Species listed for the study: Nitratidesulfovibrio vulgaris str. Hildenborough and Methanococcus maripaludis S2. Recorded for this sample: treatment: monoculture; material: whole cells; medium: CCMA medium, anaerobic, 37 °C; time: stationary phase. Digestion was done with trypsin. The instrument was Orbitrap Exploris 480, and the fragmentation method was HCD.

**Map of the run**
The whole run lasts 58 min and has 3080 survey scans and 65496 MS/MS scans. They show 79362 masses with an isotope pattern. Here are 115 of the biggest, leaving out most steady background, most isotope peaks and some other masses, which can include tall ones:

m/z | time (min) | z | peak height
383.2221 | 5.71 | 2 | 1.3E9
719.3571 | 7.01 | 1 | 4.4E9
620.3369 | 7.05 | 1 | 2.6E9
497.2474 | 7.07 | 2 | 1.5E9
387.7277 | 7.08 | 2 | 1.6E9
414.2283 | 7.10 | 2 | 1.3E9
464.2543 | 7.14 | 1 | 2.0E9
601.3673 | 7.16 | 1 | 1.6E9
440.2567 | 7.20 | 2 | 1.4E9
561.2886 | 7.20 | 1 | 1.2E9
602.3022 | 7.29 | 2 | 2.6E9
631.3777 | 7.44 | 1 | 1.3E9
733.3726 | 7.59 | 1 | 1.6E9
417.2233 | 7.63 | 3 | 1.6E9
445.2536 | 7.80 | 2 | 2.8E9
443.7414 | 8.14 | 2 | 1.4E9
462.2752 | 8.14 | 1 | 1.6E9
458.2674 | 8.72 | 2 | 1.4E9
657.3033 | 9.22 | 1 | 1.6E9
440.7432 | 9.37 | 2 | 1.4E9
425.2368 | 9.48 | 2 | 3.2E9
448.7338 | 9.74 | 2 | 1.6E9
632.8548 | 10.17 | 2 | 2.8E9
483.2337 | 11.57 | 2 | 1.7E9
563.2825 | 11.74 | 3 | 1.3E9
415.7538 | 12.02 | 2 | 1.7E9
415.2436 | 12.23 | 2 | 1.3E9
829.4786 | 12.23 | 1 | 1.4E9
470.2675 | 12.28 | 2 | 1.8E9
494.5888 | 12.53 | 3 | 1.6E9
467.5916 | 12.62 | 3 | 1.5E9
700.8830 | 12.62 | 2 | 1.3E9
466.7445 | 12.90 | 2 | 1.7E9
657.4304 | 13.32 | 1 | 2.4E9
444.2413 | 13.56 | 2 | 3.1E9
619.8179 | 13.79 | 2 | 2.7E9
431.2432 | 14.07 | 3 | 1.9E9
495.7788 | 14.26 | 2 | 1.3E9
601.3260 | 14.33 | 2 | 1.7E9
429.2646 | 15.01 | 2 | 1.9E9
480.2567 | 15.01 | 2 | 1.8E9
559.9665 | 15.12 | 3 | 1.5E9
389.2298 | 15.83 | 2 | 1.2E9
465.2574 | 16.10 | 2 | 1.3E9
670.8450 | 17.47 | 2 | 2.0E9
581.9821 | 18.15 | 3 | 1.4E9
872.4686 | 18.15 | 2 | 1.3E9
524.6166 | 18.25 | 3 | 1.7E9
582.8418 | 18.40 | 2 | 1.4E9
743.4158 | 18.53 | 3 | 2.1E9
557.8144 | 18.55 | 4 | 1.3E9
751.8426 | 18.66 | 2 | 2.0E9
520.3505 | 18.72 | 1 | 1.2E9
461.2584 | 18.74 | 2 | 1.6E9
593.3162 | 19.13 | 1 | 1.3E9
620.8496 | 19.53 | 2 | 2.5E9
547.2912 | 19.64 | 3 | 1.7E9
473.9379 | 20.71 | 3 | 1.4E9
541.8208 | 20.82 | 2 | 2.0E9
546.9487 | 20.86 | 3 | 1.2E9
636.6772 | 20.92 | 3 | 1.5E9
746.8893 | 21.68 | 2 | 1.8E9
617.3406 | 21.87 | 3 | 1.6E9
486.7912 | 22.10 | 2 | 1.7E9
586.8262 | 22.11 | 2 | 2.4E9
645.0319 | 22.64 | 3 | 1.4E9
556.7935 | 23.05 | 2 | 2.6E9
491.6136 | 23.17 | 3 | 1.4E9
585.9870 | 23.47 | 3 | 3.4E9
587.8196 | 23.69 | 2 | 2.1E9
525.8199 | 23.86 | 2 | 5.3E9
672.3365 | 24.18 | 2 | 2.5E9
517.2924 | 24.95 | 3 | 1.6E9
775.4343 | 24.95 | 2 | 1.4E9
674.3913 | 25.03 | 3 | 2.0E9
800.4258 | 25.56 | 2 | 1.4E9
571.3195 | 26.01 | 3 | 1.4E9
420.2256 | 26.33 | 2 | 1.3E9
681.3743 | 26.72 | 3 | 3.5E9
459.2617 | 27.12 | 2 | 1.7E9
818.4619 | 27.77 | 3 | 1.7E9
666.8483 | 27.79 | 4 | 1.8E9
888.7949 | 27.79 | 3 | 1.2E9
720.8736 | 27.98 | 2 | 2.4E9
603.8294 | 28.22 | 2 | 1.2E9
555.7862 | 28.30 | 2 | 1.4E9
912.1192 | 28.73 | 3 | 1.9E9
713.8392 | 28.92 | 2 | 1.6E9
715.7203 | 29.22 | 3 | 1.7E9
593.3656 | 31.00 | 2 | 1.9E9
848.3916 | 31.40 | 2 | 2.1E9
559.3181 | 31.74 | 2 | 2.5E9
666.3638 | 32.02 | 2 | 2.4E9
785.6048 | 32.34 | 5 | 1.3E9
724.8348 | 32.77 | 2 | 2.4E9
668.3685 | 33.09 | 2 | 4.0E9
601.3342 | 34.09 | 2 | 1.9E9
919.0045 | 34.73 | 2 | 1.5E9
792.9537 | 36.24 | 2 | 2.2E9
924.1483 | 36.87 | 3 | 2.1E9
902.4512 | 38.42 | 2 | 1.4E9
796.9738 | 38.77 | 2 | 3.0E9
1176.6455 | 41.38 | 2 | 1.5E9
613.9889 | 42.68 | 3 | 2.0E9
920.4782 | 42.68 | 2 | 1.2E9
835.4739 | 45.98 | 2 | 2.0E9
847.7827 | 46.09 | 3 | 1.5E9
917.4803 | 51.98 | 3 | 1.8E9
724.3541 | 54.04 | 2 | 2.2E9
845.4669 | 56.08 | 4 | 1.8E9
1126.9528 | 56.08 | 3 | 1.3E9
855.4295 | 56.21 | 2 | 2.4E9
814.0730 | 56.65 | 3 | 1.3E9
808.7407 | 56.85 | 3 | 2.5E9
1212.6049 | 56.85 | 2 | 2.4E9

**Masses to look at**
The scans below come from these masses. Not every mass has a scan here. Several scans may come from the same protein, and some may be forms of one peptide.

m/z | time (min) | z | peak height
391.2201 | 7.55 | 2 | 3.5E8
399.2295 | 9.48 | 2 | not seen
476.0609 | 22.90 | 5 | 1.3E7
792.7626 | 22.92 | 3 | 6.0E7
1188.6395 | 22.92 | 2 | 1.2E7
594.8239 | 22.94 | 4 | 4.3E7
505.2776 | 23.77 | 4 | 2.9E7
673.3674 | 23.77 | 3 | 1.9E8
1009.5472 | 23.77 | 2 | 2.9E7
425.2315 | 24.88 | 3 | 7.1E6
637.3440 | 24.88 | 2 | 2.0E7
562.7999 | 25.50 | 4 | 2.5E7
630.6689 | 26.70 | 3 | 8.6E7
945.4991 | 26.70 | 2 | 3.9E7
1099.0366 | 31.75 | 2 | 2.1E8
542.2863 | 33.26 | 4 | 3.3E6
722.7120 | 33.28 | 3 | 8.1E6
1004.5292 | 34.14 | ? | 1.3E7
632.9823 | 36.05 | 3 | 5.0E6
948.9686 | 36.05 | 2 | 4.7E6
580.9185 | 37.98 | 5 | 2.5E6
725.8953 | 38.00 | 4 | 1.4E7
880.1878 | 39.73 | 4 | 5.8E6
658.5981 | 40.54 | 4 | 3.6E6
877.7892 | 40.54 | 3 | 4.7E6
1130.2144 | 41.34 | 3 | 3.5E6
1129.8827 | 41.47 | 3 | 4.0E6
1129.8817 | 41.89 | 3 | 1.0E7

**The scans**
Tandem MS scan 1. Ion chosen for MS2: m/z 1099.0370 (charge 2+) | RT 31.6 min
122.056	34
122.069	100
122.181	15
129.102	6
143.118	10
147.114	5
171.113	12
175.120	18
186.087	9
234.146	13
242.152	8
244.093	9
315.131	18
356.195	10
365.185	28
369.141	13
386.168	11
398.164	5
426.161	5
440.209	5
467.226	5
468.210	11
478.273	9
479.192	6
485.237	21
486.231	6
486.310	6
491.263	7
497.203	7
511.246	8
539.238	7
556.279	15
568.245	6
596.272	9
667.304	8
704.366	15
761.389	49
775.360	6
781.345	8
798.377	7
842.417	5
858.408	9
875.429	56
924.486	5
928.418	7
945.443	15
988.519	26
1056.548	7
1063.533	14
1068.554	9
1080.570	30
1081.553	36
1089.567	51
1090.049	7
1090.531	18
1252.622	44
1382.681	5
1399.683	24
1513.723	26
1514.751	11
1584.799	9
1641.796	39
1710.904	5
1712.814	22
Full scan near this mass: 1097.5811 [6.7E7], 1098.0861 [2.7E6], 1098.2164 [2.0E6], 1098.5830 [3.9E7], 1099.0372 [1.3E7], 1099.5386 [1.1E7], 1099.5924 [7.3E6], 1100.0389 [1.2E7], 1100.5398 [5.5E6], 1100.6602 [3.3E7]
Putative IDs:
  AVANEAGANFYTINGPEIMSK, 50%
  AVANEAGANFYTINGPELMSK, 50%
Labelled peaks under the best match: y1-H2O at 129.102; a2 at 143.118; y1 at 147.114; b2 at 171.113; int(AN) at 186.087; y2 at 234.146; b3 at 242.152; int(NE) at 244.093; int(ANE) at 315.131; b4 at 356.195; y3 at 365.185; int(ANEA) at 386.168; b5-H2O at 467.226; b5-NH3 at 468.210; y4 at 478.273; b5 at 485.237; b6-NH3 at 539.238; b6 at 556.279; b7-NH3 at 596.272; b8-NH3 at 667.304; y6 at 704.366; y7 at 761.389; b9-NH3 at 781.345; b9 at 798.377; y8-NH3 at 858.408; y8 at 875.429; b10-NH3 at 928.418; b10 at 945.443; y9 at 988.519; y20++ at 1063.533; y10 at 1089.567; parent-H2O++ at 1090.049; parent-NH3++ at 1090.531; y11 at 1252.622; y12-NH3 at 1382.681; y12 at 1399.683; y13 at 1513.723; y14 at 1584.799; y15 at 1641.796; y16 at 1712.814

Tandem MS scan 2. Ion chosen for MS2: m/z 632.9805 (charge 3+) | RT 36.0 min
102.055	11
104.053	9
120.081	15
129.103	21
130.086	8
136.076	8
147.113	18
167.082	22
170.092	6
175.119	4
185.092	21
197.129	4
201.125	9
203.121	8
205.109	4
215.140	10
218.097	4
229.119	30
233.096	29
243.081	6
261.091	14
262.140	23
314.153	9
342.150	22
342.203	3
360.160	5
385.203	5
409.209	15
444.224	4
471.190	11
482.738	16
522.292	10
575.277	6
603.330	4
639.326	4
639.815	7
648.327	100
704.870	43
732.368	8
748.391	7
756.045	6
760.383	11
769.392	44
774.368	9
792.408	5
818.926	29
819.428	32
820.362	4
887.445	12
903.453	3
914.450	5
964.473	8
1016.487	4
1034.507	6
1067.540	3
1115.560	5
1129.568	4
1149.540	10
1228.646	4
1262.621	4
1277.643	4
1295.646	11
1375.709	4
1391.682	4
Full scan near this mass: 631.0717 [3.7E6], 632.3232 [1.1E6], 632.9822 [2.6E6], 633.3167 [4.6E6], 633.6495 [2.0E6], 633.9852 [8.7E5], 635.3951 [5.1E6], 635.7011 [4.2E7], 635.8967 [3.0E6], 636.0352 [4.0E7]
Putative IDs:
  EMVELPMRYPELFDK, 99%
Labelled peaks: a1 at 102.055; imm. M at 104.053; imm. F at 120.081; y1-H2O at 129.103; y1-NH3 at 130.086; imm. Y at 136.076; y1 at 147.113; int(VE-CO) at 201.125; y3++ at 205.109; int(VE) at 229.119; a2 at 233.096; b2-H2O at 243.081; b2 at 261.091; y2 at 262.140; b3-H2O at 342.150; int(VEL) at 342.203; b3 at 360.160; int(PMR) at 385.203; y3 at 409.209; b4-H2O at 471.190; y4 at 522.292; b9++ at 575.277; y10-H2O++ at 639.326; y10-NH3++ at 639.815; y10++ at 648.327; y11++ at 704.870; y6 at 748.391; y12-H2O++ at 760.383; y12++ at 769.392; y13++ at 818.926; y13++ M+1 at 819.428; b9 at 1149.540; y10-H2O at 1277.643; y10 at 1295.646

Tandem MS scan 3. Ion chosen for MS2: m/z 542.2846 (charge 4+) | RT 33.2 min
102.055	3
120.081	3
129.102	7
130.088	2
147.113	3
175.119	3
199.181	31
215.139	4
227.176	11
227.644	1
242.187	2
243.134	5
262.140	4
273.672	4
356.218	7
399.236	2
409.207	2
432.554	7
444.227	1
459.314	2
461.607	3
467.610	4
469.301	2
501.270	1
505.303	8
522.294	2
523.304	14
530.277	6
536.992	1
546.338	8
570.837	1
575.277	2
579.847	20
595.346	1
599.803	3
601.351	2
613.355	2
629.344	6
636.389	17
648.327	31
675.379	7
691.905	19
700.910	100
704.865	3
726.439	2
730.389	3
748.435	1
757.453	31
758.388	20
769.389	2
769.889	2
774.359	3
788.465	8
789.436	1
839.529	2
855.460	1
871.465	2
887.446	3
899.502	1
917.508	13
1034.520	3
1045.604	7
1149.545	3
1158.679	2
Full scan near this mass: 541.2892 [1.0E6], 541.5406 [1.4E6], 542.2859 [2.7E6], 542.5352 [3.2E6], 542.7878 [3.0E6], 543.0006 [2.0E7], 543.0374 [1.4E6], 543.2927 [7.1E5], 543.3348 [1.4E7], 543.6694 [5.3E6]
Against scan 2, the neutral mass is about 269.19 Da heavier. Shared peaks include that scan's y1, y2, y3, y4, y10++, y11++ and y12++. Shifted by that mass: that scan's b2 to 530.277 (b4 here), b3 to 629.344 (b5 here).
Putative IDs:
  IREMVELPMRYPELFDK, 99%
Labelled peaks: imm. E at 102.055; imm. F at 120.081; y1-H2O at 129.102; y1-NH3 at 130.088; y1 at 147.113; y2 at 262.140; b3 at 399.236; y3 at 409.207; y10+++ at 432.554; y4 at 522.294; b4 at 530.277; y9++ at 599.803; a5 at 601.351; b5 at 629.344; y10++ at 648.327; y11++ at 704.865; a6 at 730.389; b6 at 758.388; y12++ at 769.389; y12++ M+1 at 769.889; int(PMRYPE) at 774.359; b7 at 871.465
Apparently also in the isolation window: IIEIIKEIESGVKR, 3+, precursor 543.00. Ions: y1 at 175.119; b2 at 227.176; b3 at 356.218; b4 at 469.301; y5 at 546.338; y6 at 675.379; y7 at 788.465; b7 at 839.529; y8 at 917.508; y9 at 1045.604; y10 at 1158.679

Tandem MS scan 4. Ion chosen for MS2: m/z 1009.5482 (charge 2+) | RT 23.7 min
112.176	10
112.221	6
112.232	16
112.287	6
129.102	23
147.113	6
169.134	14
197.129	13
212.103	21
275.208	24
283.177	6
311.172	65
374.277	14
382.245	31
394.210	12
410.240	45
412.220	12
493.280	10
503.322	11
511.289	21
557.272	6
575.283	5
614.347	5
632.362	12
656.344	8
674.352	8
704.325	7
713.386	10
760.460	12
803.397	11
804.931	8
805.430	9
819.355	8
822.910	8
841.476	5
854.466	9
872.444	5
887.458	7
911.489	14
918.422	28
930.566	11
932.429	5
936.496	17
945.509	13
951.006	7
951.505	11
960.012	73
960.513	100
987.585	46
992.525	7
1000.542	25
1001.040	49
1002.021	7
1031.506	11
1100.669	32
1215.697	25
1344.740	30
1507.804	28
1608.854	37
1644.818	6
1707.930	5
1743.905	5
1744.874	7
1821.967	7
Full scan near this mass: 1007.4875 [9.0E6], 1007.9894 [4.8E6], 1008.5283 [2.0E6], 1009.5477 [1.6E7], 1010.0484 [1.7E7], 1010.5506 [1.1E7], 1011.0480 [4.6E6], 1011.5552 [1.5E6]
Putative IDs:
  VPNVTYEDIGGLKEEVKK, 99%
Labelled peaks: y1-H2O at 129.102; y1 at 147.113; a2 at 169.134; b2 at 197.129; int(PN) at 212.103; y2 at 275.208; a3 at 283.177; b3 at 311.172; y3 at 374.277; a4 at 382.245; b4 at 410.240; int(PNVT) at 412.220; b5-H2O at 493.280; y4 at 503.322; b5 at 511.289; int(PNVTY) at 575.283; y5-H2O at 614.347; y5 at 632.362; b6-H2O at 656.344; b6 at 674.352; int(PNVTYE) at 704.325; y6 at 760.460; b7 at 803.397; y14++ at 804.931; y14++ M+1 at 805.430; b15++ at 822.910; y15++ at 854.466; b16++ at 872.444; y16++ at 911.489; b8 at 918.422; y8 at 930.566; b17++ at 936.496; y17-H2O++ at 951.006; y17-NH3++ at 951.505; y17++ at 960.012; y17++ M+1 at 960.513; y9 at 987.585; parent-H2O++ at 1000.542; parent-NH3++ at 1001.040; b9 at 1031.506; y10 at 1100.669; y11 at 1215.697; y12 at 1344.740; y13 at 1507.804; y14 at 1608.854; b15 at 1644.818; y15 at 1707.930; y16 at 1821.967

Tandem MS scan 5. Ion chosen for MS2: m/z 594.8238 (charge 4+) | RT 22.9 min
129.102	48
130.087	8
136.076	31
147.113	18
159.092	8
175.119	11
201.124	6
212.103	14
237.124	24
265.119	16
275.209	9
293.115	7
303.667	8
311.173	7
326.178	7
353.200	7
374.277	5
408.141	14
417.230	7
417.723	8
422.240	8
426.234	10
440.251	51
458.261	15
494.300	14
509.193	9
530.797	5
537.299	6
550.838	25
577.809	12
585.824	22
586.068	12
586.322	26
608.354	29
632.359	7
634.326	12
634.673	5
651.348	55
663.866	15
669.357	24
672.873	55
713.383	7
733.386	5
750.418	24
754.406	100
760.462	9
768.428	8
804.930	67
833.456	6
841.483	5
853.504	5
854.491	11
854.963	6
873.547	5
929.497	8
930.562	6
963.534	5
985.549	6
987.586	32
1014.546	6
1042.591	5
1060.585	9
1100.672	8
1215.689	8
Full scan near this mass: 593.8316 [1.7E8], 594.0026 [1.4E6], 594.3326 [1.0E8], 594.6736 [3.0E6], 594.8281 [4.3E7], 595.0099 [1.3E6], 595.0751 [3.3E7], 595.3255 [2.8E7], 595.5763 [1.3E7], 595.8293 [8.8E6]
Compared with scan 4, the neutral mass is about 358.18 Da heavier. The peaks in common include scan 4's y3, y5, y6, y8, y9, y10, y11 and y14++. Shifted by that mass: that scan's b3 to 669.357 (b6 here), b4 to 768.428 (b7 here).
Putative IDs:
  ETKVPNVTYEDIGGLKEEVKK, 99%
Labelled peaks: y1-H2O at 129.102; y1-NH3 at 130.087; imm. Y at 136.076; y1 at 147.113; int(VT) at 201.124; int(PN) at 212.103; int(TY-CO) at 237.124; int(TY) at 265.119; y2 at 275.209; int(YE) at 293.115; int(VPN) at 311.173; b6-H2O++ at 326.178; y3 at 374.277; int(YED) at 408.141; b8-H2O++ at 426.234; b4-H2O at 440.251; b4 at 458.261; y9++ at 494.300; b5-H2O at 537.299; y10++ at 550.838; y11++ at 608.354; y5 at 632.359; b6-H2O at 651.348; y12-H2O++ at 663.866; b6 at 669.357; y12++ at 672.873; b7-H2O at 750.418; y13++ at 754.406; y6 at 760.462; b7 at 768.428; y14++ at 804.930; y7 at 873.547; y8 at 930.562; y9 at 987.586; y10 at 1100.672; y11 at 1215.689

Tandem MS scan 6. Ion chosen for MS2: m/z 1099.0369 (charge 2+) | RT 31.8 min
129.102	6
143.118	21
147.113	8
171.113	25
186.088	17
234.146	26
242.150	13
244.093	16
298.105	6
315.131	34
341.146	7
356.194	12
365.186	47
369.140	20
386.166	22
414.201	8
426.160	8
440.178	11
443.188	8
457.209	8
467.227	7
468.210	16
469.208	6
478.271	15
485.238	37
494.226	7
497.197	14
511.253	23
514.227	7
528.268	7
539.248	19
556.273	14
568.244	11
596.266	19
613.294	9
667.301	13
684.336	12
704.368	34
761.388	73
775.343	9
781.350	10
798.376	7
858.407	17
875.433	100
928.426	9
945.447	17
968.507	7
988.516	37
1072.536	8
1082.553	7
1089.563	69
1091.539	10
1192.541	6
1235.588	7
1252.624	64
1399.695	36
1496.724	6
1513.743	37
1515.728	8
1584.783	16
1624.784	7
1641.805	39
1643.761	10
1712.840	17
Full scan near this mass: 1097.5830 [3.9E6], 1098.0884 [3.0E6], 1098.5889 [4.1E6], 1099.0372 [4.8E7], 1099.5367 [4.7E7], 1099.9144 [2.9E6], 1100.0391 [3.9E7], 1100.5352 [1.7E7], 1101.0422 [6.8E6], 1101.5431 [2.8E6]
Putative IDs:
  AVANEAGANFYTINGPEIMSK, 50%
  AVANEAGANFYTINGPELMSK, 50%
Labelled peaks under the best match: y1-H2O at 129.102; a2 at 143.118; y1 at 147.113; b2 at 171.113; int(AN) at 186.088; y2 at 234.146; b3 at 242.150; int(NE) at 244.093; int(ANE) at 315.131; b4 at 356.194; y3 at 365.186; int(ANEA) at 386.166; int(VANE) at 414.201; b5-H2O at 467.227; b5-NH3 at 468.210; y4 at 478.271; b5 at 485.238; b6-NH3 at 539.248; b6 at 556.273; b7-NH3 at 596.266; b7 at 613.294; b8-NH3 at 667.301; b8 at 684.336; y6 at 704.368; y7 at 761.388; b9-NH3 at 781.350; b9 at 798.376; y8-NH3 at 858.407; y8 at 875.433; b10-NH3 at 928.426; b10 at 945.447; y9 at 988.516; y10-NH3 at 1072.536; y10 at 1089.563; b12-NH3 at 1192.541; y11 at 1252.624; y12 at 1399.695; y13-NH3 at 1496.724; y13 at 1513.743; y14 at 1584.783; y15-NH3 at 1624.784; y15 at 1641.805; y16 at 1712.840

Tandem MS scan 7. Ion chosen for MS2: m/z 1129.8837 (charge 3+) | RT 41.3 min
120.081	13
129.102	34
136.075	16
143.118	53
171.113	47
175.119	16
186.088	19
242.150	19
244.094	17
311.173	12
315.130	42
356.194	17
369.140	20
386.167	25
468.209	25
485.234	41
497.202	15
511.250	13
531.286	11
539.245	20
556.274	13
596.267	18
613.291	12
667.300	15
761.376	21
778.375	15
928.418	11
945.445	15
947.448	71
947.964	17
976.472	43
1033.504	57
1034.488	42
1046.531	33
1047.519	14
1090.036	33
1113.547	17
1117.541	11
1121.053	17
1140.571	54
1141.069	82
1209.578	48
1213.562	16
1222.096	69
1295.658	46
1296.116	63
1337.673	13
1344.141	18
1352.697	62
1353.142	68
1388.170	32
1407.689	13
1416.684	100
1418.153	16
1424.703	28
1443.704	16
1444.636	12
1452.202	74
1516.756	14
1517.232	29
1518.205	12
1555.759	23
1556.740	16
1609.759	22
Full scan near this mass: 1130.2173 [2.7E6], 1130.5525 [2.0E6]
Putative IDs:
  AVANEAGANFYTINGPEIMSKYVGETEENLR, 50%
  AVANEAGANFYTINGPELMSKYVGETEENLR, 50%
Labelled peaks under the best match: imm. F at 120.081; imm. Y at 136.075; a2 at 143.118; b2 at 171.113; y1 at 175.119; int(AN) at 186.088; b3 at 242.150; int(NE) at 244.094; int(ANE) at 315.130; b4 at 356.194; int(ANEA) at 386.167; b5-NH3 at 468.209; b5 at 485.234; y4 at 531.286; b6-NH3 at 539.245; b6 at 556.274; b7-NH3 at 596.267; b7 at 613.291; b8-NH3 at 667.300; y6 at 761.376; y13++ at 778.375; b10-NH3 at 928.418; b10 at 945.445; y8 at 947.448; y16++ at 947.964; y17++ at 976.472; y18++ at 1033.504; b21++ at 1090.036; y20++ at 1140.571; y20++ M+1 at 1141.069; y21++ at 1222.096; y11 at 1337.673; y23-NH3++ at 1344.141; y24++ at 1388.170; y12-NH3 at 1407.689; y25++ at 1416.684; y12 at 1424.703; y26-NH3++ at 1443.704; y26++ at 1452.202; y13 at 1555.759

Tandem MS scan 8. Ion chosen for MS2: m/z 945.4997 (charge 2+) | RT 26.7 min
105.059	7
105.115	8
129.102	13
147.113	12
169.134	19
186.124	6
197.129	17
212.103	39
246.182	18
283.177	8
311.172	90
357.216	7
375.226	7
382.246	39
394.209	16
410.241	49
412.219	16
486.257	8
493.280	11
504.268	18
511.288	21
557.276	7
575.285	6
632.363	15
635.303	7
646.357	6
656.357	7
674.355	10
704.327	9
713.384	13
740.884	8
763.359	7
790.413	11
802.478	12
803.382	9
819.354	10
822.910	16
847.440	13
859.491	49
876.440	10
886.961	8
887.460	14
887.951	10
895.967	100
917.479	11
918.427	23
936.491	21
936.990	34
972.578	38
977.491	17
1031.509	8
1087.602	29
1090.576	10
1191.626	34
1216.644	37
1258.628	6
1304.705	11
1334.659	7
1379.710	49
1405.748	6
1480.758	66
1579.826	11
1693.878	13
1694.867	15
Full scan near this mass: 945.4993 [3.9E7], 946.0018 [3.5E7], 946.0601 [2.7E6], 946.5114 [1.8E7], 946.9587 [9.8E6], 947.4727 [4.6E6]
Relative to scan 4, the neutral mass is about 128.10 Da lighter. Recurring here: that scan's b3, b4, b5, b6, b8, b9, b15++ and y1. Shifted by that mass: scan 4's y3 to 246.182 (y2 here), y4 to 375.226 (y3 here), y5 to 504.268 (y4 here), y6 to 632.363 (y5 here), y9 to 859.491 (y8 here).
Putative IDs:
  VPNVTYEDIGGLKEEVK, 99%
Labelled peaks: y1-H2O at 129.102; y1 at 147.113; a2 at 169.134; b2 at 197.129; int(PN) at 212.103; y2 at 246.182; a3 at 283.177; b3 at 311.172; y3-H2O at 357.216; y3 at 375.226; a4 at 382.246; b4 at 410.241; int(PNVT) at 412.219; y4-H2O at 486.257; b5-H2O at 493.280; y4 at 504.268; b5 at 511.288; int(PNVTY) at 575.285; y5 at 632.363; a6 at 646.357; b6 at 674.355; int(PNVTYE) at 704.327; y13++ at 740.884; y14++ at 790.413; b15++ at 822.910; y15++ at 847.440; y8 at 859.491; y16-H2O++ at 886.961; y16-NH3++ at 887.460; y16++ at 895.967; b8 at 918.427; parent-H2O++ at 936.491; parent-NH3++ at 936.990; y9 at 972.578; b9 at 1031.509; y10 at 1087.602; y11 at 1216.644; b12 at 1258.628; y12 at 1379.710; y13 at 1480.758; y14 at 1579.826; y15 at 1693.878

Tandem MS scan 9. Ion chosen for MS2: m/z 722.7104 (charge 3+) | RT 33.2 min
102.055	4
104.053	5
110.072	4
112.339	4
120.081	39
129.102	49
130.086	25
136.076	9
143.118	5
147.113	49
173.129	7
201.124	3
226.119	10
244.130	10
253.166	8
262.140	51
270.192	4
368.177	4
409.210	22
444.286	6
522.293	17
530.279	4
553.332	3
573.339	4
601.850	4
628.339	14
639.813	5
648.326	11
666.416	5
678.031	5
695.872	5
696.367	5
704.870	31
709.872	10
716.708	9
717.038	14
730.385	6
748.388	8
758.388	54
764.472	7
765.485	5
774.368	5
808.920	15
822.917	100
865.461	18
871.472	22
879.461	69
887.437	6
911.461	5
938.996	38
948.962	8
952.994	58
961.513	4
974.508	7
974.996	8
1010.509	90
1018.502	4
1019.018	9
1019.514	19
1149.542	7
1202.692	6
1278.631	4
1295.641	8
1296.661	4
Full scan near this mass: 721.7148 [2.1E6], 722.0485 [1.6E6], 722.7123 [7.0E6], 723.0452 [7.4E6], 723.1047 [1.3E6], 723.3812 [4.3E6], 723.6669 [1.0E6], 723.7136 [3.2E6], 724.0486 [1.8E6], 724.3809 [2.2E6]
Same neutral mass as scan 3, at another charge and at about the same time. The peaks in common include that scan's b6, b7, y1, y2, y3, y4, y10++ and y11++.
Putative IDs:
  IREMVELPMRYPELFDK, 99%
Labelled peaks: imm. E at 102.055; imm. M at 104.053; imm. F at 120.081; y1-H2O at 129.102; y1-NH3 at 130.086; imm. Y at 136.076; y1 at 147.113; y2-H2O at 244.130; b2-NH3 at 253.166; y2 at 262.140; b2 at 270.192; y3 at 409.210; y4 at 522.293; b4 at 530.279; b10++ at 628.339; y10-NH3++ at 639.813; y10++ at 648.326; y11-H2O++ at 695.872; y11++ at 704.870; b11++ at 709.872; parent-H2O+++ at 716.708; parent-NH3+++ at 717.038; y6-H2O at 730.385; y6 at 748.388; b6 at 758.388; b13++ at 822.917; b7 at 871.472; b14++ at 879.461; y7 at 911.461; y15++ at 948.962; b15++ at 952.994; b16++ at 1010.509; y16-NH3++ at 1018.502; y10-NH3 at 1278.631; y10 at 1295.641

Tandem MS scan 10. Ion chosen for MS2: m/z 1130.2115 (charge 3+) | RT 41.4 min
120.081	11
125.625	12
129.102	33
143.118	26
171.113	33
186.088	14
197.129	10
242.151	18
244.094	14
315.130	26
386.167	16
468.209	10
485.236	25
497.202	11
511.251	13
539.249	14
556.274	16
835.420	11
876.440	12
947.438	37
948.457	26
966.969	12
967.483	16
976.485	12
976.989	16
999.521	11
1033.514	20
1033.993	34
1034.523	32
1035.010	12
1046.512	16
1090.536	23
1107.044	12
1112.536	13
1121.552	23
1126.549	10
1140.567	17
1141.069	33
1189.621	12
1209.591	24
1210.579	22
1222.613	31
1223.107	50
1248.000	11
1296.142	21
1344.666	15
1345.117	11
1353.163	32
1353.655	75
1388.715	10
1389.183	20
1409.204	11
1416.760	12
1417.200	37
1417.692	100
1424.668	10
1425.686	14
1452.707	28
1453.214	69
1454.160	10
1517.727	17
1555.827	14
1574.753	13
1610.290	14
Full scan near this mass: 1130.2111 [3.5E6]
Putative IDs: no peptide assigned

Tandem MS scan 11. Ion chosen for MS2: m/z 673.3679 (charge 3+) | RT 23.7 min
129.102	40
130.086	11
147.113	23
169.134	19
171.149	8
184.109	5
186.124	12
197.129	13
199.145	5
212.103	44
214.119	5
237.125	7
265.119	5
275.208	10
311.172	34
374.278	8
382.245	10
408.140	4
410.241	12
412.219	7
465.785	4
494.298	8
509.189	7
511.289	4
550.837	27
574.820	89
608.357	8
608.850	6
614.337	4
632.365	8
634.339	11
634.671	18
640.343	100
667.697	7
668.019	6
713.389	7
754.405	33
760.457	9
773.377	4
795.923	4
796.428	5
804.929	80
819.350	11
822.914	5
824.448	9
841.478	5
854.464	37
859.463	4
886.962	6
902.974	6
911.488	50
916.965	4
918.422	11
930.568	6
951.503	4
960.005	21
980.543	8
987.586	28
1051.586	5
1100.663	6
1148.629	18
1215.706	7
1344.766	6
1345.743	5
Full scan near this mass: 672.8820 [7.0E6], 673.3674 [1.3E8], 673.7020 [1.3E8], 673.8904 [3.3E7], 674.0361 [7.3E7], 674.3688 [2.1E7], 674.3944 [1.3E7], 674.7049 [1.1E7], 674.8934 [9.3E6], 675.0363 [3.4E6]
Same neutral mass as scan 4, at another charge and at about the same time. Shared peaks include that scan's y8, y9, y10, y11, y14++, y15++, y16++ and y17++.
Putative IDs:
  VPNVTYEDIGGLKEEVKK, 99%
Labelled peaks: y1-H2O at 129.102; y1-NH3 at 130.086; y1 at 147.113; a2 at 169.134; int(PN-CO) at 184.109; int(NV-CO) at 186.124; b2 at 197.129; int(PN) at 212.103; int(NV) at 214.119; int(TY-CO) at 237.125; int(TY) at 265.119; y2 at 275.208; b3 at 311.172; y3 at 374.278; a4 at 382.245; int(YED) at 408.140; b4 at 410.241; int(PNVT) at 412.219; y8++ at 465.785; y9++ at 494.298; int(TYED) at 509.189; b5 at 511.289; y10++ at 550.837; y11++ at 608.357; y5 at 632.365; y17+++ at 640.343; parent-NH3+++ at 667.697; y13++ at 754.405; y6 at 760.457; y14-H2O++ at 795.923; y14-H2O++ M+1 at 796.428; y14++ at 804.929; b15++ at 822.914; y15++ at 854.464; y16-NH3++ at 902.974; y16++ at 911.488; b8 at 918.422; y8 at 930.568; y17-NH3++ at 951.503; y17++ at 960.005; y9 at 987.586; y10 at 1100.663; y11 at 1215.706
Apparently also in the isolation window: VVPAGVSLDSFKK, 2+, precursor 673.89. Ions: b2 at 199.145; y7 at 824.448; y9 at 980.543; y10 at 1051.586; y11 at 1148.629

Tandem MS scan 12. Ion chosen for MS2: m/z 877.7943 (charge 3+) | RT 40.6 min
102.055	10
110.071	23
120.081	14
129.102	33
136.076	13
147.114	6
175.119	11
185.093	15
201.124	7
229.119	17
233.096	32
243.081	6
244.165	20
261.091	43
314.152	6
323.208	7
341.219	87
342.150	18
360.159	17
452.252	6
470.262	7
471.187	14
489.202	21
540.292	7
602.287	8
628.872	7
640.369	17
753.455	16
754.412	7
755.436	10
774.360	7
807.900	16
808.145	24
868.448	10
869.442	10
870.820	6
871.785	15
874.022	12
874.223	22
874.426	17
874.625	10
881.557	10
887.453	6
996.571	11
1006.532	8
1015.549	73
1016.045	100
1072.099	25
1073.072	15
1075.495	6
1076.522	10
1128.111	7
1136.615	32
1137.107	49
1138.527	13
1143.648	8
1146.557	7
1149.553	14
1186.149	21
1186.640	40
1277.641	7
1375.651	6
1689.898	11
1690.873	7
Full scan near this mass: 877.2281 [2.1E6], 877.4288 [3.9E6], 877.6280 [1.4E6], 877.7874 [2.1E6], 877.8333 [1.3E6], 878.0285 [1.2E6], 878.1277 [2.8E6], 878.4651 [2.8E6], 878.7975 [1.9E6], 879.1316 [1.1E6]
Relative to scan 2, the neutral mass is about 734.44 Da heavier. Shared peaks include scan 2's b2, b3, b9 and y1. Shifted by that mass, divided by the ion's charge: scan 2's y2 to 996.571 (y9 here), y3 to 1143.648 (y10 here), y10++ to 1015.549 (y17++ here), y11++ to 1072.099 (y18++ here), y12++ to 1136.615 (y19++ here).
Putative IDs:
  EMVELPMRYPELFDKLGIEPPK, 99%
Labelled peaks: a1 at 102.055; imm. F at 120.081; y1-H2O at 129.102; imm. Y at 136.076; y1 at 147.114; int(VE-CO) at 201.124; int(VE) at 229.119; a2 at 233.096; b2-H2O at 243.081; y2 at 244.165; b2 at 261.091; y3-H2O at 323.208; y3 at 341.219; b3-H2O at 342.150; b3 at 360.159; y4-H2O at 452.252; y4 at 470.262; b4-H2O at 471.187; b4 at 489.202; b5 at 602.287; y11++ at 628.872; y6 at 640.369; y7 at 753.455; int(PMRYPE) at 774.360; parent-H2O+++ at 871.785; y8 at 881.557; y9 at 996.571; y17-H2O++ at 1006.532; y17++ at 1015.549; y17++ M+1 at 1016.045; y18++ at 1072.099; y19-NH3++ at 1128.111; y19++ at 1136.615; y19++ M+1 at 1137.107; y10 at 1143.648; b9 at 1149.553; y20++ at 1186.149; y20++ M+1 at 1186.640; b11 at 1375.651

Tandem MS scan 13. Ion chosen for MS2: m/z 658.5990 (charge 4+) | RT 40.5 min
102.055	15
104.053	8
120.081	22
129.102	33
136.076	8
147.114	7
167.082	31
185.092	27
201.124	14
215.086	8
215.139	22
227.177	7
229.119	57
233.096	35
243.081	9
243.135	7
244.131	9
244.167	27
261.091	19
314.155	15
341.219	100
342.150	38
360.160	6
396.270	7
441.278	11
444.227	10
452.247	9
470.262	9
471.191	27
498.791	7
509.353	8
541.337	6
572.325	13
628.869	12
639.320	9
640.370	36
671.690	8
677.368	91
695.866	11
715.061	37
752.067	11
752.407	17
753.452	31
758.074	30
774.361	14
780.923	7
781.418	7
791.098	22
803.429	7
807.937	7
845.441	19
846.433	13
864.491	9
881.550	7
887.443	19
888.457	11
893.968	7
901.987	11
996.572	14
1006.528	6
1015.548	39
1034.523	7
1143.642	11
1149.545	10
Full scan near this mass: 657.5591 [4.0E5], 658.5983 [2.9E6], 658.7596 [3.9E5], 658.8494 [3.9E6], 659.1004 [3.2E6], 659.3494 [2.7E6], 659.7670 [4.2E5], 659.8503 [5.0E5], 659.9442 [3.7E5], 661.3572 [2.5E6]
Same neutral mass as scan 12, at another charge and at about the same time. The peaks in common include that scan's y4, y6, y7, y8, y9, y10, y11++ and y17++.
Putative IDs:
  EMVELPMRYPELFDKLGIEPPK, 99%
Labelled peaks: a1 at 102.055; imm. M at 104.053; imm. F at 120.081; y1-H2O at 129.102; imm. Y at 136.076; y1 at 147.114; int(VE-CO) at 201.124; int(EL-CO) at 215.139; int(VE) at 229.119; a2 at 233.096; b2-H2O at 243.081; int(EL) at 243.135; int(DK) at 244.131; y2 at 244.167; b2 at 261.091; y3 at 341.219; b3-H2O at 342.150; b3 at 360.160; y8++ at 441.278; y4-H2O at 452.247; y4 at 470.262; b4-H2O at 471.191; y9++ at 498.791; y10++ at 572.325; y11++ at 628.869; y6 at 640.370; y17+++ at 677.368; y18+++ at 715.061; y7 at 753.452; y19+++ at 758.074; int(PMRYPE) at 774.361; y20+++ at 791.098; y8 at 881.550; y9 at 996.572; y17++ at 1015.548; y10 at 1143.642; b9 at 1149.545

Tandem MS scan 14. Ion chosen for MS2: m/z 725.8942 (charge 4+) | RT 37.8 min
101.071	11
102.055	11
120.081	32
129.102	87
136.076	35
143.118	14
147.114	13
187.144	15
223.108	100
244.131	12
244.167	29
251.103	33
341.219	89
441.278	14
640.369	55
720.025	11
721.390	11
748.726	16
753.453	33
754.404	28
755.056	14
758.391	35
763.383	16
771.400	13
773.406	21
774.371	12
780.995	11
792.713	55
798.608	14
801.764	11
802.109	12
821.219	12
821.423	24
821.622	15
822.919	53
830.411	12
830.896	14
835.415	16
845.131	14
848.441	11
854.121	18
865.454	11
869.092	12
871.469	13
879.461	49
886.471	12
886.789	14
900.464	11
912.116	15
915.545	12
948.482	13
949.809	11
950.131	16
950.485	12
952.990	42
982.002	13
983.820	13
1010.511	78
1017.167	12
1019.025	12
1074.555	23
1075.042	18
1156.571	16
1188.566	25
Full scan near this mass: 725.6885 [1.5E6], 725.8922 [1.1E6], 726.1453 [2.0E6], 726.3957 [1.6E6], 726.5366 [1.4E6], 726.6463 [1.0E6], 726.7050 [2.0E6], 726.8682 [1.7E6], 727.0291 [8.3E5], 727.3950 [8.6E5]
Relative to scan 13, this peptide measures about 269.18 Da heavier. The peaks in common include scan 13's y1, y2, y3, y6, y7 and y8++.
Putative IDs:
  IREMVELPMRYPELFDKLGIEPPK, 99%
Labelled peaks: imm. E at 102.055; imm. F at 120.081; y1-H2O at 129.102; imm. Y at 136.076; y1 at 147.114; int(DK) at 244.131; y2 at 244.167; y3 at 341.219; y8++ at 441.278; y6 at 640.369; parent-H2O++++ at 721.390; y7 at 753.453; b18+++ at 754.404; b6 at 758.391; b19+++ at 773.406; b13++ at 822.919; b21+++ at 854.121; b7 at 871.469; b14++ at 879.461; b22+++ at 886.471; b15++ at 952.990; b16++ at 1010.511; b17++ at 1074.555

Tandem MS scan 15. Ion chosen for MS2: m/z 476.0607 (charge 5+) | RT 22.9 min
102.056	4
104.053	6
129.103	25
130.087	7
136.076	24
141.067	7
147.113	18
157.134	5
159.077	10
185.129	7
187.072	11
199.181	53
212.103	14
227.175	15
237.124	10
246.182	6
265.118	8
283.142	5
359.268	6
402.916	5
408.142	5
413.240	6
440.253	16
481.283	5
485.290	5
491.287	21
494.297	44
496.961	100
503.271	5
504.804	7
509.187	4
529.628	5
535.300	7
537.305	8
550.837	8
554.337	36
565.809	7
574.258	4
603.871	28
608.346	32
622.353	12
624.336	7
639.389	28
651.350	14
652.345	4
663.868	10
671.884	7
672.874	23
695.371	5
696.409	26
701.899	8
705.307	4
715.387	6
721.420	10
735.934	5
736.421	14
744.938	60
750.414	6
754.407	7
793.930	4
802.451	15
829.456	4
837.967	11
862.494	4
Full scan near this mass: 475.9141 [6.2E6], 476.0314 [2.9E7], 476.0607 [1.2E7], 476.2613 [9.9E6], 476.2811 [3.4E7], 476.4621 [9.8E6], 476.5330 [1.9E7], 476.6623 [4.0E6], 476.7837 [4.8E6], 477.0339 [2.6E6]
Same neutral mass as scan 5, in a different charge state and at about the same time. Shared peaks include scan 5's y1, y9++, y10++, y11++, y12++ and y13++.
Putative IDs:
  ETKVPNVTYEDIGGLKEEVKK, 90%
Labelled peaks: a1 at 102.056; y1-H2O at 129.103; y1-NH3 at 130.087; imm. Y at 136.076; y1 at 147.113; int(YED) at 408.142; b4-H2O at 440.253; y9-H2O++ at 485.290; y9++ at 494.297; y13+++ at 503.271; int(TYED) at 509.187; b5-H2O at 537.305; y10++ at 550.837; y11++ at 608.346; b6-H2O at 651.350; y12-H2O++ at 663.868; y12++ at 672.874; b7-H2O at 750.414; y13++ at 754.407
Apparently also in the isolation window: IIADPNAVVNRHEILVK, 4+, precursor 476.03. Ions: b2 at 227.175; y2 at 246.182; y3 at 359.268; b4 at 413.240; b6 at 624.336; b7 at 695.371

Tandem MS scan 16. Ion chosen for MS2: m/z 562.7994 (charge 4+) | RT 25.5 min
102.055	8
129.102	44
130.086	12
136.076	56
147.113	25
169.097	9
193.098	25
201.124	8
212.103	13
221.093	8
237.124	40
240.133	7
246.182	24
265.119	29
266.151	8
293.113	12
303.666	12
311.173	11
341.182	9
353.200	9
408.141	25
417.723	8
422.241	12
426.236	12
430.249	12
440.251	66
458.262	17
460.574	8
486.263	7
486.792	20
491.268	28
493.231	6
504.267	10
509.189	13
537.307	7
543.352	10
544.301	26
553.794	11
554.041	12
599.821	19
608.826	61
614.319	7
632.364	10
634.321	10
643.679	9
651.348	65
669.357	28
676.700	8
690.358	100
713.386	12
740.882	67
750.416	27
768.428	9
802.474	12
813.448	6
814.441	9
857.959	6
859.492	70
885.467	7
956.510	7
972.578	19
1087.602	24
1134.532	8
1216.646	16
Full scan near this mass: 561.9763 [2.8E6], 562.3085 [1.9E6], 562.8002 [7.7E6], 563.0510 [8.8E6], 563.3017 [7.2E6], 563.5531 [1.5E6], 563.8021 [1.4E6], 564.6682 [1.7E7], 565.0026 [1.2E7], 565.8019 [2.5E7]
Against scan 5, the neutral mass is about 128.10 Da lighter. Shared peaks include scan 5's b4, b6, b7 and y1. Moved by the same mass: scan 5's y3 to 246.182 (y2 here), y5 to 504.267 (y4 here), y6 to 632.364 (y5 here), y8 to 802.474 (y7 here), y9 to 859.492 (y8 here).
Putative IDs:
  ETKVPNVTYEDIGGLKEEVK, 99%
Labelled peaks: a1 at 102.055; y1-H2O at 129.102; y1-NH3 at 130.086; imm. Y at 136.076; y1 at 147.113; int(VT) at 201.124; int(PN) at 212.103; int(TY-CO) at 237.124; y2 at 246.182; int(TY) at 265.119; int(YE) at 293.113; int(VPN) at 311.173; b3-H2O at 341.182; int(YED) at 408.141; b8-H2O++ at 426.236; y8++ at 430.249; b4-H2O at 440.251; b4 at 458.262; y12+++ at 460.574; y9++ at 486.792; int(VTYE) at 493.231; y4 at 504.267; int(TYED) at 509.189; b5-H2O at 537.307; y10++ at 544.301; y11-H2O++ at 599.821; y11++ at 608.826; y5 at 632.364; b6-H2O at 651.348; b6 at 669.357; y12++ at 690.358; y13++ at 740.882; b7-H2O at 750.416; b7 at 768.428; y7 at 802.474; y8 at 859.492; y9 at 972.578; y10 at 1087.602; y11 at 1216.646

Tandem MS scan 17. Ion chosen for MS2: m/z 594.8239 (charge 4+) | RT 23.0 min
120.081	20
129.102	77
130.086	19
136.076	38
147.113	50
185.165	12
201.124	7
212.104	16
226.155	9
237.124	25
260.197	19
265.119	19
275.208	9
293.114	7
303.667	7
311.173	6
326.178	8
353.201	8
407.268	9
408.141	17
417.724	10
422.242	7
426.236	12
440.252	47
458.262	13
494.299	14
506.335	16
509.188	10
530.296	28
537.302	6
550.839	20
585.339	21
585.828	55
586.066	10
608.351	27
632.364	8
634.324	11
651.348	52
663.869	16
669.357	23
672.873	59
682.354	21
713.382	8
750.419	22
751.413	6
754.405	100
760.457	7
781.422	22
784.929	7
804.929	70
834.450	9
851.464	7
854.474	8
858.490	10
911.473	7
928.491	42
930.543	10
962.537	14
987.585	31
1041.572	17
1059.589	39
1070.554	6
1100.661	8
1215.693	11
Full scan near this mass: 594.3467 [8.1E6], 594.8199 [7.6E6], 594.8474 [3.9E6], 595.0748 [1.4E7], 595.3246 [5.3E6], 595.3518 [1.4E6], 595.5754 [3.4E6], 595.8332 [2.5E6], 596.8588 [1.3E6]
Same precursor as scan 5 and at about the same time. Recurring here: that scan's y9++, y10, y10++, y11, y11++, y12++, y13++ and y14++.
Putative IDs:
  ETKVPNVTYEDIGGLKEEVKK, 99%
Labelled peaks: y1-H2O at 129.102; y1-NH3 at 130.086; imm. Y at 136.076; y1 at 147.113; int(VT) at 201.124; int(PN) at 212.104; int(TY-CO) at 237.124; int(TY) at 265.119; y2 at 275.208; int(YE) at 293.114; int(VPN) at 311.173; b6-H2O++ at 326.178; int(YED) at 408.141; b8-H2O++ at 426.236; b4-H2O at 440.252; b4 at 458.262; y9++ at 494.299; int(TYED) at 509.188; b5-H2O at 537.302; y10++ at 550.839; y11++ at 608.351; y5 at 632.364; b6-H2O at 651.348; y12-H2O++ at 663.869; b6 at 669.357; y12++ at 672.873; b7-H2O at 750.419; y13++ at 754.405; y6 at 760.457; y14++ at 804.929; b8-H2O at 851.464; y9 at 987.585; y10 at 1100.661; y11 at 1215.693
Apparently also in the isolation window: KPNLNDVFIK, 2+, precursor 594.35. Ions: b2 at 226.155; y2 at 260.197; y3 at 407.268; y4 at 506.335; b6 at 682.354; b7 at 781.422; b8 at 928.491; y8 at 962.537; b9 at 1041.572; y9 at 1059.589

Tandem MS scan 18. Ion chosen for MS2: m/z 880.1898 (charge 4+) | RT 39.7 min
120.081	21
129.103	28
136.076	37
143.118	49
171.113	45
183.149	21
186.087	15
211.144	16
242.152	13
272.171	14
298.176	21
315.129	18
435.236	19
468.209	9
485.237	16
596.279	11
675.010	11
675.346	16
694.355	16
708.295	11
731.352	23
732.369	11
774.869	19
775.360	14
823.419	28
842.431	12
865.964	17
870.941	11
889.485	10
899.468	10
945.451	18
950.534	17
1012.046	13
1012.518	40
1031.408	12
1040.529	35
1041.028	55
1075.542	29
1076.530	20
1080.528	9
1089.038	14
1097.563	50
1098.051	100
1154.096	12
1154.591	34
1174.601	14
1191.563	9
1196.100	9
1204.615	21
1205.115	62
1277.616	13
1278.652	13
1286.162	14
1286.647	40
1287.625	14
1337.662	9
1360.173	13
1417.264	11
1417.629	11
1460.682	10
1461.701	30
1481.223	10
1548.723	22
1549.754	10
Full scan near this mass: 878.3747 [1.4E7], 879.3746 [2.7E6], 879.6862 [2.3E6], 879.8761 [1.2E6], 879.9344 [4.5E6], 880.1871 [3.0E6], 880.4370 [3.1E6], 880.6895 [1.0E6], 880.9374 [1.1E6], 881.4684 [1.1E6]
Putative IDs:
  AVANEAGANFYTIN[+0.9840]GPEIMSKYVGETEENLRK with an M+1 precursor, 75%
  AVANEAGANFYTINGPEIMSKYVGETEENLRK with an M+2 precursor, 5%
  AVANEAGANFYTINGPELMSKYVGETEENLRK with an M+2 precursor, 5%
Labelled peaks under the best match: imm. F at 120.081; y1-H2O at 129.103; imm. Y at 136.076; a2 at 143.118; b2 at 171.113; int(AN) at 186.087; b3 at 242.152; int(ANE) at 315.129; b5-NH3 at 468.209; b5 at 485.237; b7-NH3 at 596.279; y17+++ at 675.010; y17+++ M+1 at 675.346; y19+++ at 732.369; y14++ at 842.431; y7 at 889.485; b10 at 945.451; y18++ at 1040.529; y18++ M+1 at 1041.028; y9 at 1075.542; y19-H2O++ at 1089.038; y19++ at 1098.051; y20++ at 1154.591; y10 at 1174.601; b12-H2O at 1191.563; y21-H2O++ at 1196.100; y21++ at 1205.115; y22-H2O++ at 1277.616; y22++ at 1286.647; y11 at 1337.662; y23++ at 1360.173; y26++ at 1481.223

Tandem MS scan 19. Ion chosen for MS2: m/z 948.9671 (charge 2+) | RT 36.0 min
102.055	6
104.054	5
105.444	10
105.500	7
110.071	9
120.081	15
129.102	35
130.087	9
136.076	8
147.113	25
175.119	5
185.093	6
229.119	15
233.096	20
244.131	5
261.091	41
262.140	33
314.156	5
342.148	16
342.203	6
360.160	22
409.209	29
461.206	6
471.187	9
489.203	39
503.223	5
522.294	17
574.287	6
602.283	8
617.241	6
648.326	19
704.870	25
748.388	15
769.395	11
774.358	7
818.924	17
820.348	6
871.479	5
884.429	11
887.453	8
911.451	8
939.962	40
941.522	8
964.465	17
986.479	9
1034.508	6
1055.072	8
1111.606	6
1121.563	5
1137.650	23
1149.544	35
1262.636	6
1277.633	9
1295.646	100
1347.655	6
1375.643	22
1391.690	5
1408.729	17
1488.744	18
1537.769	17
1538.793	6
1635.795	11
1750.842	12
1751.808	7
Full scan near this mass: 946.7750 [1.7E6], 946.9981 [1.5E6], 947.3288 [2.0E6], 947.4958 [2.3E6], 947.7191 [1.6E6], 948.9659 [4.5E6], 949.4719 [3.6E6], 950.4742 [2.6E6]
The same neutral mass as scan 2, at another charge and at about the same time. Recurring here: scan 2's y3, y4, y6, y10, y10++, y11++, y12++ and y13++.
Putative IDs:
  EMVELPMRYPELFDK, 99%
Labelled peaks: a1 at 102.055; imm. M at 104.054; imm. F at 120.081; y1-H2O at 129.102; y1-NH3 at 130.087; imm. Y at 136.076; y1 at 147.113; int(VE) at 229.119; a2 at 233.096; y2-H2O at 244.131; b2 at 261.091; y2 at 262.140; b3-H2O at 342.148; int(VEL) at 342.203; b3 at 360.160; y3 at 409.209; a4 at 461.206; b4-H2O at 471.187; b4 at 489.203; y4 at 522.294; a5 at 574.287; b5 at 602.283; y10++ at 648.326; y11++ at 704.870; y6 at 748.388; y12++ at 769.395; int(PMRYPE) at 774.358; y13++ at 818.924; y7 at 911.451; parent-H2O++ at 939.962; b8 at 986.479; b9 at 1149.544; y10-H2O at 1277.633; y10 at 1295.646; a11 at 1347.655; b11 at 1375.643; y11-NH3 at 1391.690; y11 at 1408.729; y12 at 1537.769; b13 at 1635.795

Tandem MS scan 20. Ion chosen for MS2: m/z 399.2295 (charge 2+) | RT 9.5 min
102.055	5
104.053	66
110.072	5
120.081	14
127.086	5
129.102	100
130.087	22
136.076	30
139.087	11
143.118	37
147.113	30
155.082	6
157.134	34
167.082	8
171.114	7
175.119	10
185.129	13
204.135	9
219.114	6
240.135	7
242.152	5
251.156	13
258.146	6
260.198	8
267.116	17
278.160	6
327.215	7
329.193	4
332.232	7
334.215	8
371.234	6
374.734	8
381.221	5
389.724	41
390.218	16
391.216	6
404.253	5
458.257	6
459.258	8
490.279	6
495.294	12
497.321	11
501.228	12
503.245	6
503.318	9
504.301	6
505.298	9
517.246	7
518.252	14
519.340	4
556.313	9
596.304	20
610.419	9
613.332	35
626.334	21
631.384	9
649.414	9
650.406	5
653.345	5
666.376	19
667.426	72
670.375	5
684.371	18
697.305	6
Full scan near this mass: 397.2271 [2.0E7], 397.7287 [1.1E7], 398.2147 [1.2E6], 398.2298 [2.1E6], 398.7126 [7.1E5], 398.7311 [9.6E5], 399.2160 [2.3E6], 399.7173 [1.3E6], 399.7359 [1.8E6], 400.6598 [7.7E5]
Putative IDs:
  LAGPPGTGK, 99%
Labelled peaks: y1-H2O at 129.102; y1-NH3 at 130.087; y1 at 147.113; a2 at 157.134; b2 at 185.129; y2 at 204.135; b3 at 242.152; y5 at 459.258; y6 at 556.313; y7-NH3 at 596.304; y7 at 613.332; y8 at 684.371

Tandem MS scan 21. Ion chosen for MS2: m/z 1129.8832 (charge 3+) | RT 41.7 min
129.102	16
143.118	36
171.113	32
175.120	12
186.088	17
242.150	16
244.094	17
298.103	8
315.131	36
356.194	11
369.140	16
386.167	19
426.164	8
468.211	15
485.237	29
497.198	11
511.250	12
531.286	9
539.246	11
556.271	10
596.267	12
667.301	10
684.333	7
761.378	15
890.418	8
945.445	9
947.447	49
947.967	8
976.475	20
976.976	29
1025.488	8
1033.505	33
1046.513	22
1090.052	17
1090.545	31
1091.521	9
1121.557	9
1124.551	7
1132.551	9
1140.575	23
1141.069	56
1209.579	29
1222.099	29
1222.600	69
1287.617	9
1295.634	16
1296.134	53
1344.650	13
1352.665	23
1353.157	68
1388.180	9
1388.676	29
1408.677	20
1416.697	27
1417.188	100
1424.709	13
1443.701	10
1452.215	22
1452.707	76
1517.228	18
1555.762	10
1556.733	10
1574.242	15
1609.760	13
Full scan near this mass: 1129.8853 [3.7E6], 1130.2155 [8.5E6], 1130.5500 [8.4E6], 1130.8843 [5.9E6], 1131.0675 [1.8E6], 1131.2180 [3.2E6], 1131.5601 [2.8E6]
Putative IDs:
  AVANEAGANFYTINGPEIMSKYVGETEENLR, 50%
  AVANEAGANFYTINGPELMSKYVGETEENLR, 50%
Labelled peaks under the best match: a2 at 143.118; b2 at 171.113; y1 at 175.120; int(AN) at 186.088; b3 at 242.150; int(NE) at 244.094; int(ANE) at 315.131; b4 at 356.194; int(ANEA) at 386.167; b5-NH3 at 468.211; b5 at 485.237; y4 at 531.286; b6-NH3 at 539.246; b6 at 556.271; b7-NH3 at 596.267; b8-NH3 at 667.301; b8 at 684.333; y6 at 761.378; y7 at 890.418; b10 at 945.445; y8 at 947.447; y16++ at 947.967; y17++ at 976.475; y17++ M+1 at 976.976; y18++ at 1033.505; y9 at 1046.513; y19++ at 1090.052; y19++ M+1 at 1090.545; y20++ at 1140.575; y20++ M+1 at 1141.069; y10 at 1209.579; y21++ at 1222.099; y21++ M+1 at 1222.600; y22++ at 1295.634; y23++ at 1352.665; y23++ M+1 at 1353.157; y24++ at 1388.180; y25++ at 1416.697; y12 at 1424.709; y26-NH3++ at 1443.701; y26++ at 1452.215; y13 at 1555.762

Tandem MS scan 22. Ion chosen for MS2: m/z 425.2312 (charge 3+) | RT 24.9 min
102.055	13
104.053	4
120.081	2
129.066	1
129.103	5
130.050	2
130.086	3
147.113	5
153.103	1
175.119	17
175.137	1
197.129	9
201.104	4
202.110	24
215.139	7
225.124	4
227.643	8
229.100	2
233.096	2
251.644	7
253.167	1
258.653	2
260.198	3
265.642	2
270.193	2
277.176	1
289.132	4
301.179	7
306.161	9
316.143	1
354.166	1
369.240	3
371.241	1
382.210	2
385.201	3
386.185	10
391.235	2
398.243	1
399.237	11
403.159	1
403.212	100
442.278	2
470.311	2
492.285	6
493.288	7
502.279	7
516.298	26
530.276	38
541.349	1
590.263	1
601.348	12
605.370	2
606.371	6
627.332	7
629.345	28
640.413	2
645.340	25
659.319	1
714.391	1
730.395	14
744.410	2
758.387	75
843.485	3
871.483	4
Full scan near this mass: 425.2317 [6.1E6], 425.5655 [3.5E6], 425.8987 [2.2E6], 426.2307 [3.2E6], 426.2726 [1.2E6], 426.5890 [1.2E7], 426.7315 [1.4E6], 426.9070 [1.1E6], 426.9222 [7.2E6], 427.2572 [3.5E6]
Compared with scan 3, the neutral mass is about 892.44 Da lighter. The peaks in common include scan 3's b3, b4, b5 and b6. Shifted by that mass, divided by the ion's charge: scan 3's y10++ to 202.110 (y3++ here), y11++ to 258.653 (y4++ here).
Putative IDs:
  IREMVELPMR, 99%
Labelled peaks: imm. E at 102.055; imm. M at 104.053; y1 at 175.119; y3++ at 202.110; int(PM) at 229.100; b2-NH3 at 253.167; y4++ at 258.653; b4++ at 265.642; b2 at 270.193; y2-NH3 at 289.132; y2 at 306.161; a3 at 371.241; b3-NH3 at 382.210; y3-H2O at 385.201; y3-NH3 at 386.185; b3 at 399.237; y3 at 403.212; a4 at 502.279; y4 at 516.298; b4 at 530.276; a5 at 601.348; y5-H2O at 627.332; b5 at 629.345; y5 at 645.340; a6 at 730.395; y6 at 744.410; b6 at 758.387

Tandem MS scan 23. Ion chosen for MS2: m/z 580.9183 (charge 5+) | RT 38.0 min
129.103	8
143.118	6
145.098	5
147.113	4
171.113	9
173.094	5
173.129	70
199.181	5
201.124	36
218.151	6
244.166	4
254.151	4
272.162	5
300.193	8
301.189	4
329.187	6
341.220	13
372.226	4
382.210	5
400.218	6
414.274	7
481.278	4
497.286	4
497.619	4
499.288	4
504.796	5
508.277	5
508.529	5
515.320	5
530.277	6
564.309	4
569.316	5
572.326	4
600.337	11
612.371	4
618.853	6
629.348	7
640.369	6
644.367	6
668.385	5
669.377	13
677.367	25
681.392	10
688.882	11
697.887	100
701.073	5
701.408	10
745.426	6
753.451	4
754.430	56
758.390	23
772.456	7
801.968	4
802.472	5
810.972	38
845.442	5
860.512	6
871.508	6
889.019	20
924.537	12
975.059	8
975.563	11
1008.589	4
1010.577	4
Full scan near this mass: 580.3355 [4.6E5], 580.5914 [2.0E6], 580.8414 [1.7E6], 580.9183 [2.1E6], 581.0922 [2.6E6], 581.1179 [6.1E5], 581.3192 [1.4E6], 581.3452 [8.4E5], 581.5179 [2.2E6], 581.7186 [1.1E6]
The same neutral mass as scan 14, in a different charge state and at about the same time. Recurring here: that scan's b6, y1, y2, y3, y6 and y7.
Putative IDs:
  IREMVELPMRYPELFDKLGIEPPK, 90%
Labelled peaks: y1-H2O at 129.103; y1 at 147.113; y3++ at 171.113; y2 at 244.166; y3 at 341.220; b3-NH3 at 382.210; b4 at 530.277; y10++ at 572.326; b5 at 629.348; y6 at 640.369; y17+++ at 677.367; y7 at 753.451; b6 at 758.390
Apparently also in the isolation window: SLVATAGVLLGTVEHVKETPVAK, 4+, precursor 580.59. Ions: b2 at 201.124; y2 at 218.151; b3 at 300.193; y4 at 414.274; y5 at 515.320; b7 at 600.337; y6 at 644.367; y7 at 772.456; y9 at 1008.589

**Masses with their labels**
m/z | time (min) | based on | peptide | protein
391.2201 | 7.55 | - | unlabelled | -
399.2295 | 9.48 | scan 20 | LAGPPGTGK | CDC48 cell division cycle protein family member (Q6M0U2)
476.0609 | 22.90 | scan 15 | ETKVPNVTYEDIGGLKEEVKK | CDC48 cell division cycle protein family member (Q6M0U2)
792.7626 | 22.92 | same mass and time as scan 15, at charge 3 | ETKVPNVTYEDIGGLKEEVKK | CDC48 cell division cycle protein family member (Q6M0U2)
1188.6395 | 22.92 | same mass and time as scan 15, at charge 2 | ETKVPNVTYEDIGGLKEEVKK | CDC48 cell division cycle protein family member (Q6M0U2)
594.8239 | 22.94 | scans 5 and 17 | ETKVPNVTYEDIGGLKEEVKK | CDC48 cell division cycle protein family member (Q6M0U2)
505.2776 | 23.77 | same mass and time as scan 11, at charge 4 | VPNVTYEDIGGLKEEVKK | CDC48 cell division cycle protein family member (Q6M0U2)
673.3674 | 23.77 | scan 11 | VPNVTYEDIGGLKEEVKK | CDC48 cell division cycle protein family member (Q6M0U2)
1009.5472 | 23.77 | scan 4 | VPNVTYEDIGGLKEEVKK | CDC48 cell division cycle protein family member (Q6M0U2)
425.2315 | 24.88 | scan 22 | IREMVELPMR | CDC48 cell division cycle protein family member (Q6M0U2)
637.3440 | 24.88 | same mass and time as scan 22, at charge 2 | IREMVELPMR | CDC48 cell division cycle protein family member (Q6M0U2)
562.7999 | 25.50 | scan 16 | ETKVPNVTYEDIGGLKEEVK | CDC48 cell division cycle protein family member (Q6M0U2)
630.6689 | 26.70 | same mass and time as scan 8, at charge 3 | VPNVTYEDIGGLKEEVK | CDC48 cell division cycle protein family member (Q6M0U2)
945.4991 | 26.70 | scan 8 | VPNVTYEDIGGLKEEVK | CDC48 cell division cycle protein family member (Q6M0U2)
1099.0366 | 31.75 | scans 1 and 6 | AVANEAGANFYTINGPEIMSK (I or L uncertain) | CDC48 cell division cycle protein family member (Q6M0U2)
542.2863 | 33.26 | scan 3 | IREMVELPMRYPELFDK | CDC48 cell division cycle protein family member (Q6M0U2)
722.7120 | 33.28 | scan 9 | IREMVELPMRYPELFDK | CDC48 cell division cycle protein family member (Q6M0U2)
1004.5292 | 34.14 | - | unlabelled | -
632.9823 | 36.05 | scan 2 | EMVELPMRYPELFDK | CDC48 cell division cycle protein family member (Q6M0U2)
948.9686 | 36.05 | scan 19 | EMVELPMRYPELFDK | CDC48 cell division cycle protein family member (Q6M0U2)
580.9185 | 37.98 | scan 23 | IREMVELPMRYPELFDKLGIEPPK | CDC48 cell division cycle protein family member (Q6M0U2)
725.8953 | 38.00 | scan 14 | IREMVELPMRYPELFDKLGIEPPK | CDC48 cell division cycle protein family member (Q6M0U2)
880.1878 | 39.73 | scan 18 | AVANEAGANFYTIN[+0.9840]GPEIMSKYVGETEENLRK with an M+1 precursor (I or L uncertain) | CDC48 cell division cycle protein family member (Q6M0U2)
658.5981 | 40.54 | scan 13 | EMVELPMRYPELFDKLGIEPPK | CDC48 cell division cycle protein family member (Q6M0U2)
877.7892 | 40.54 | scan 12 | EMVELPMRYPELFDKLGIEPPK | CDC48 cell division cycle protein family member (Q6M0U2)
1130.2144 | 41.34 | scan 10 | unlabelled | -
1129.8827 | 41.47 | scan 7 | AVANEAGANFYTINGPEIMSKYVGETEENLR (I or L uncertain) | CDC48 cell division cycle protein family member (Q6M0U2)
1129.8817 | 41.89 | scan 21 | AVANEAGANFYTINGPEIMSKYVGETEENLR (I or L uncertain) | CDC48 cell division cycle protein family member (Q6M0U2)

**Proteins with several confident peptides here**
- Scans 1, 2, 3, 4, 5, 6, 7, 8, 9, 11, 12, 13, 14, 15, 16, 17, 18, 19, 20, 21, 22 and 23: 13 peptides of CDC48 cell division cycle protein family member (MMP0176, Q6M0U2). These scans cover residues 168-212, 216-224 and 230-261 of its 788 residues.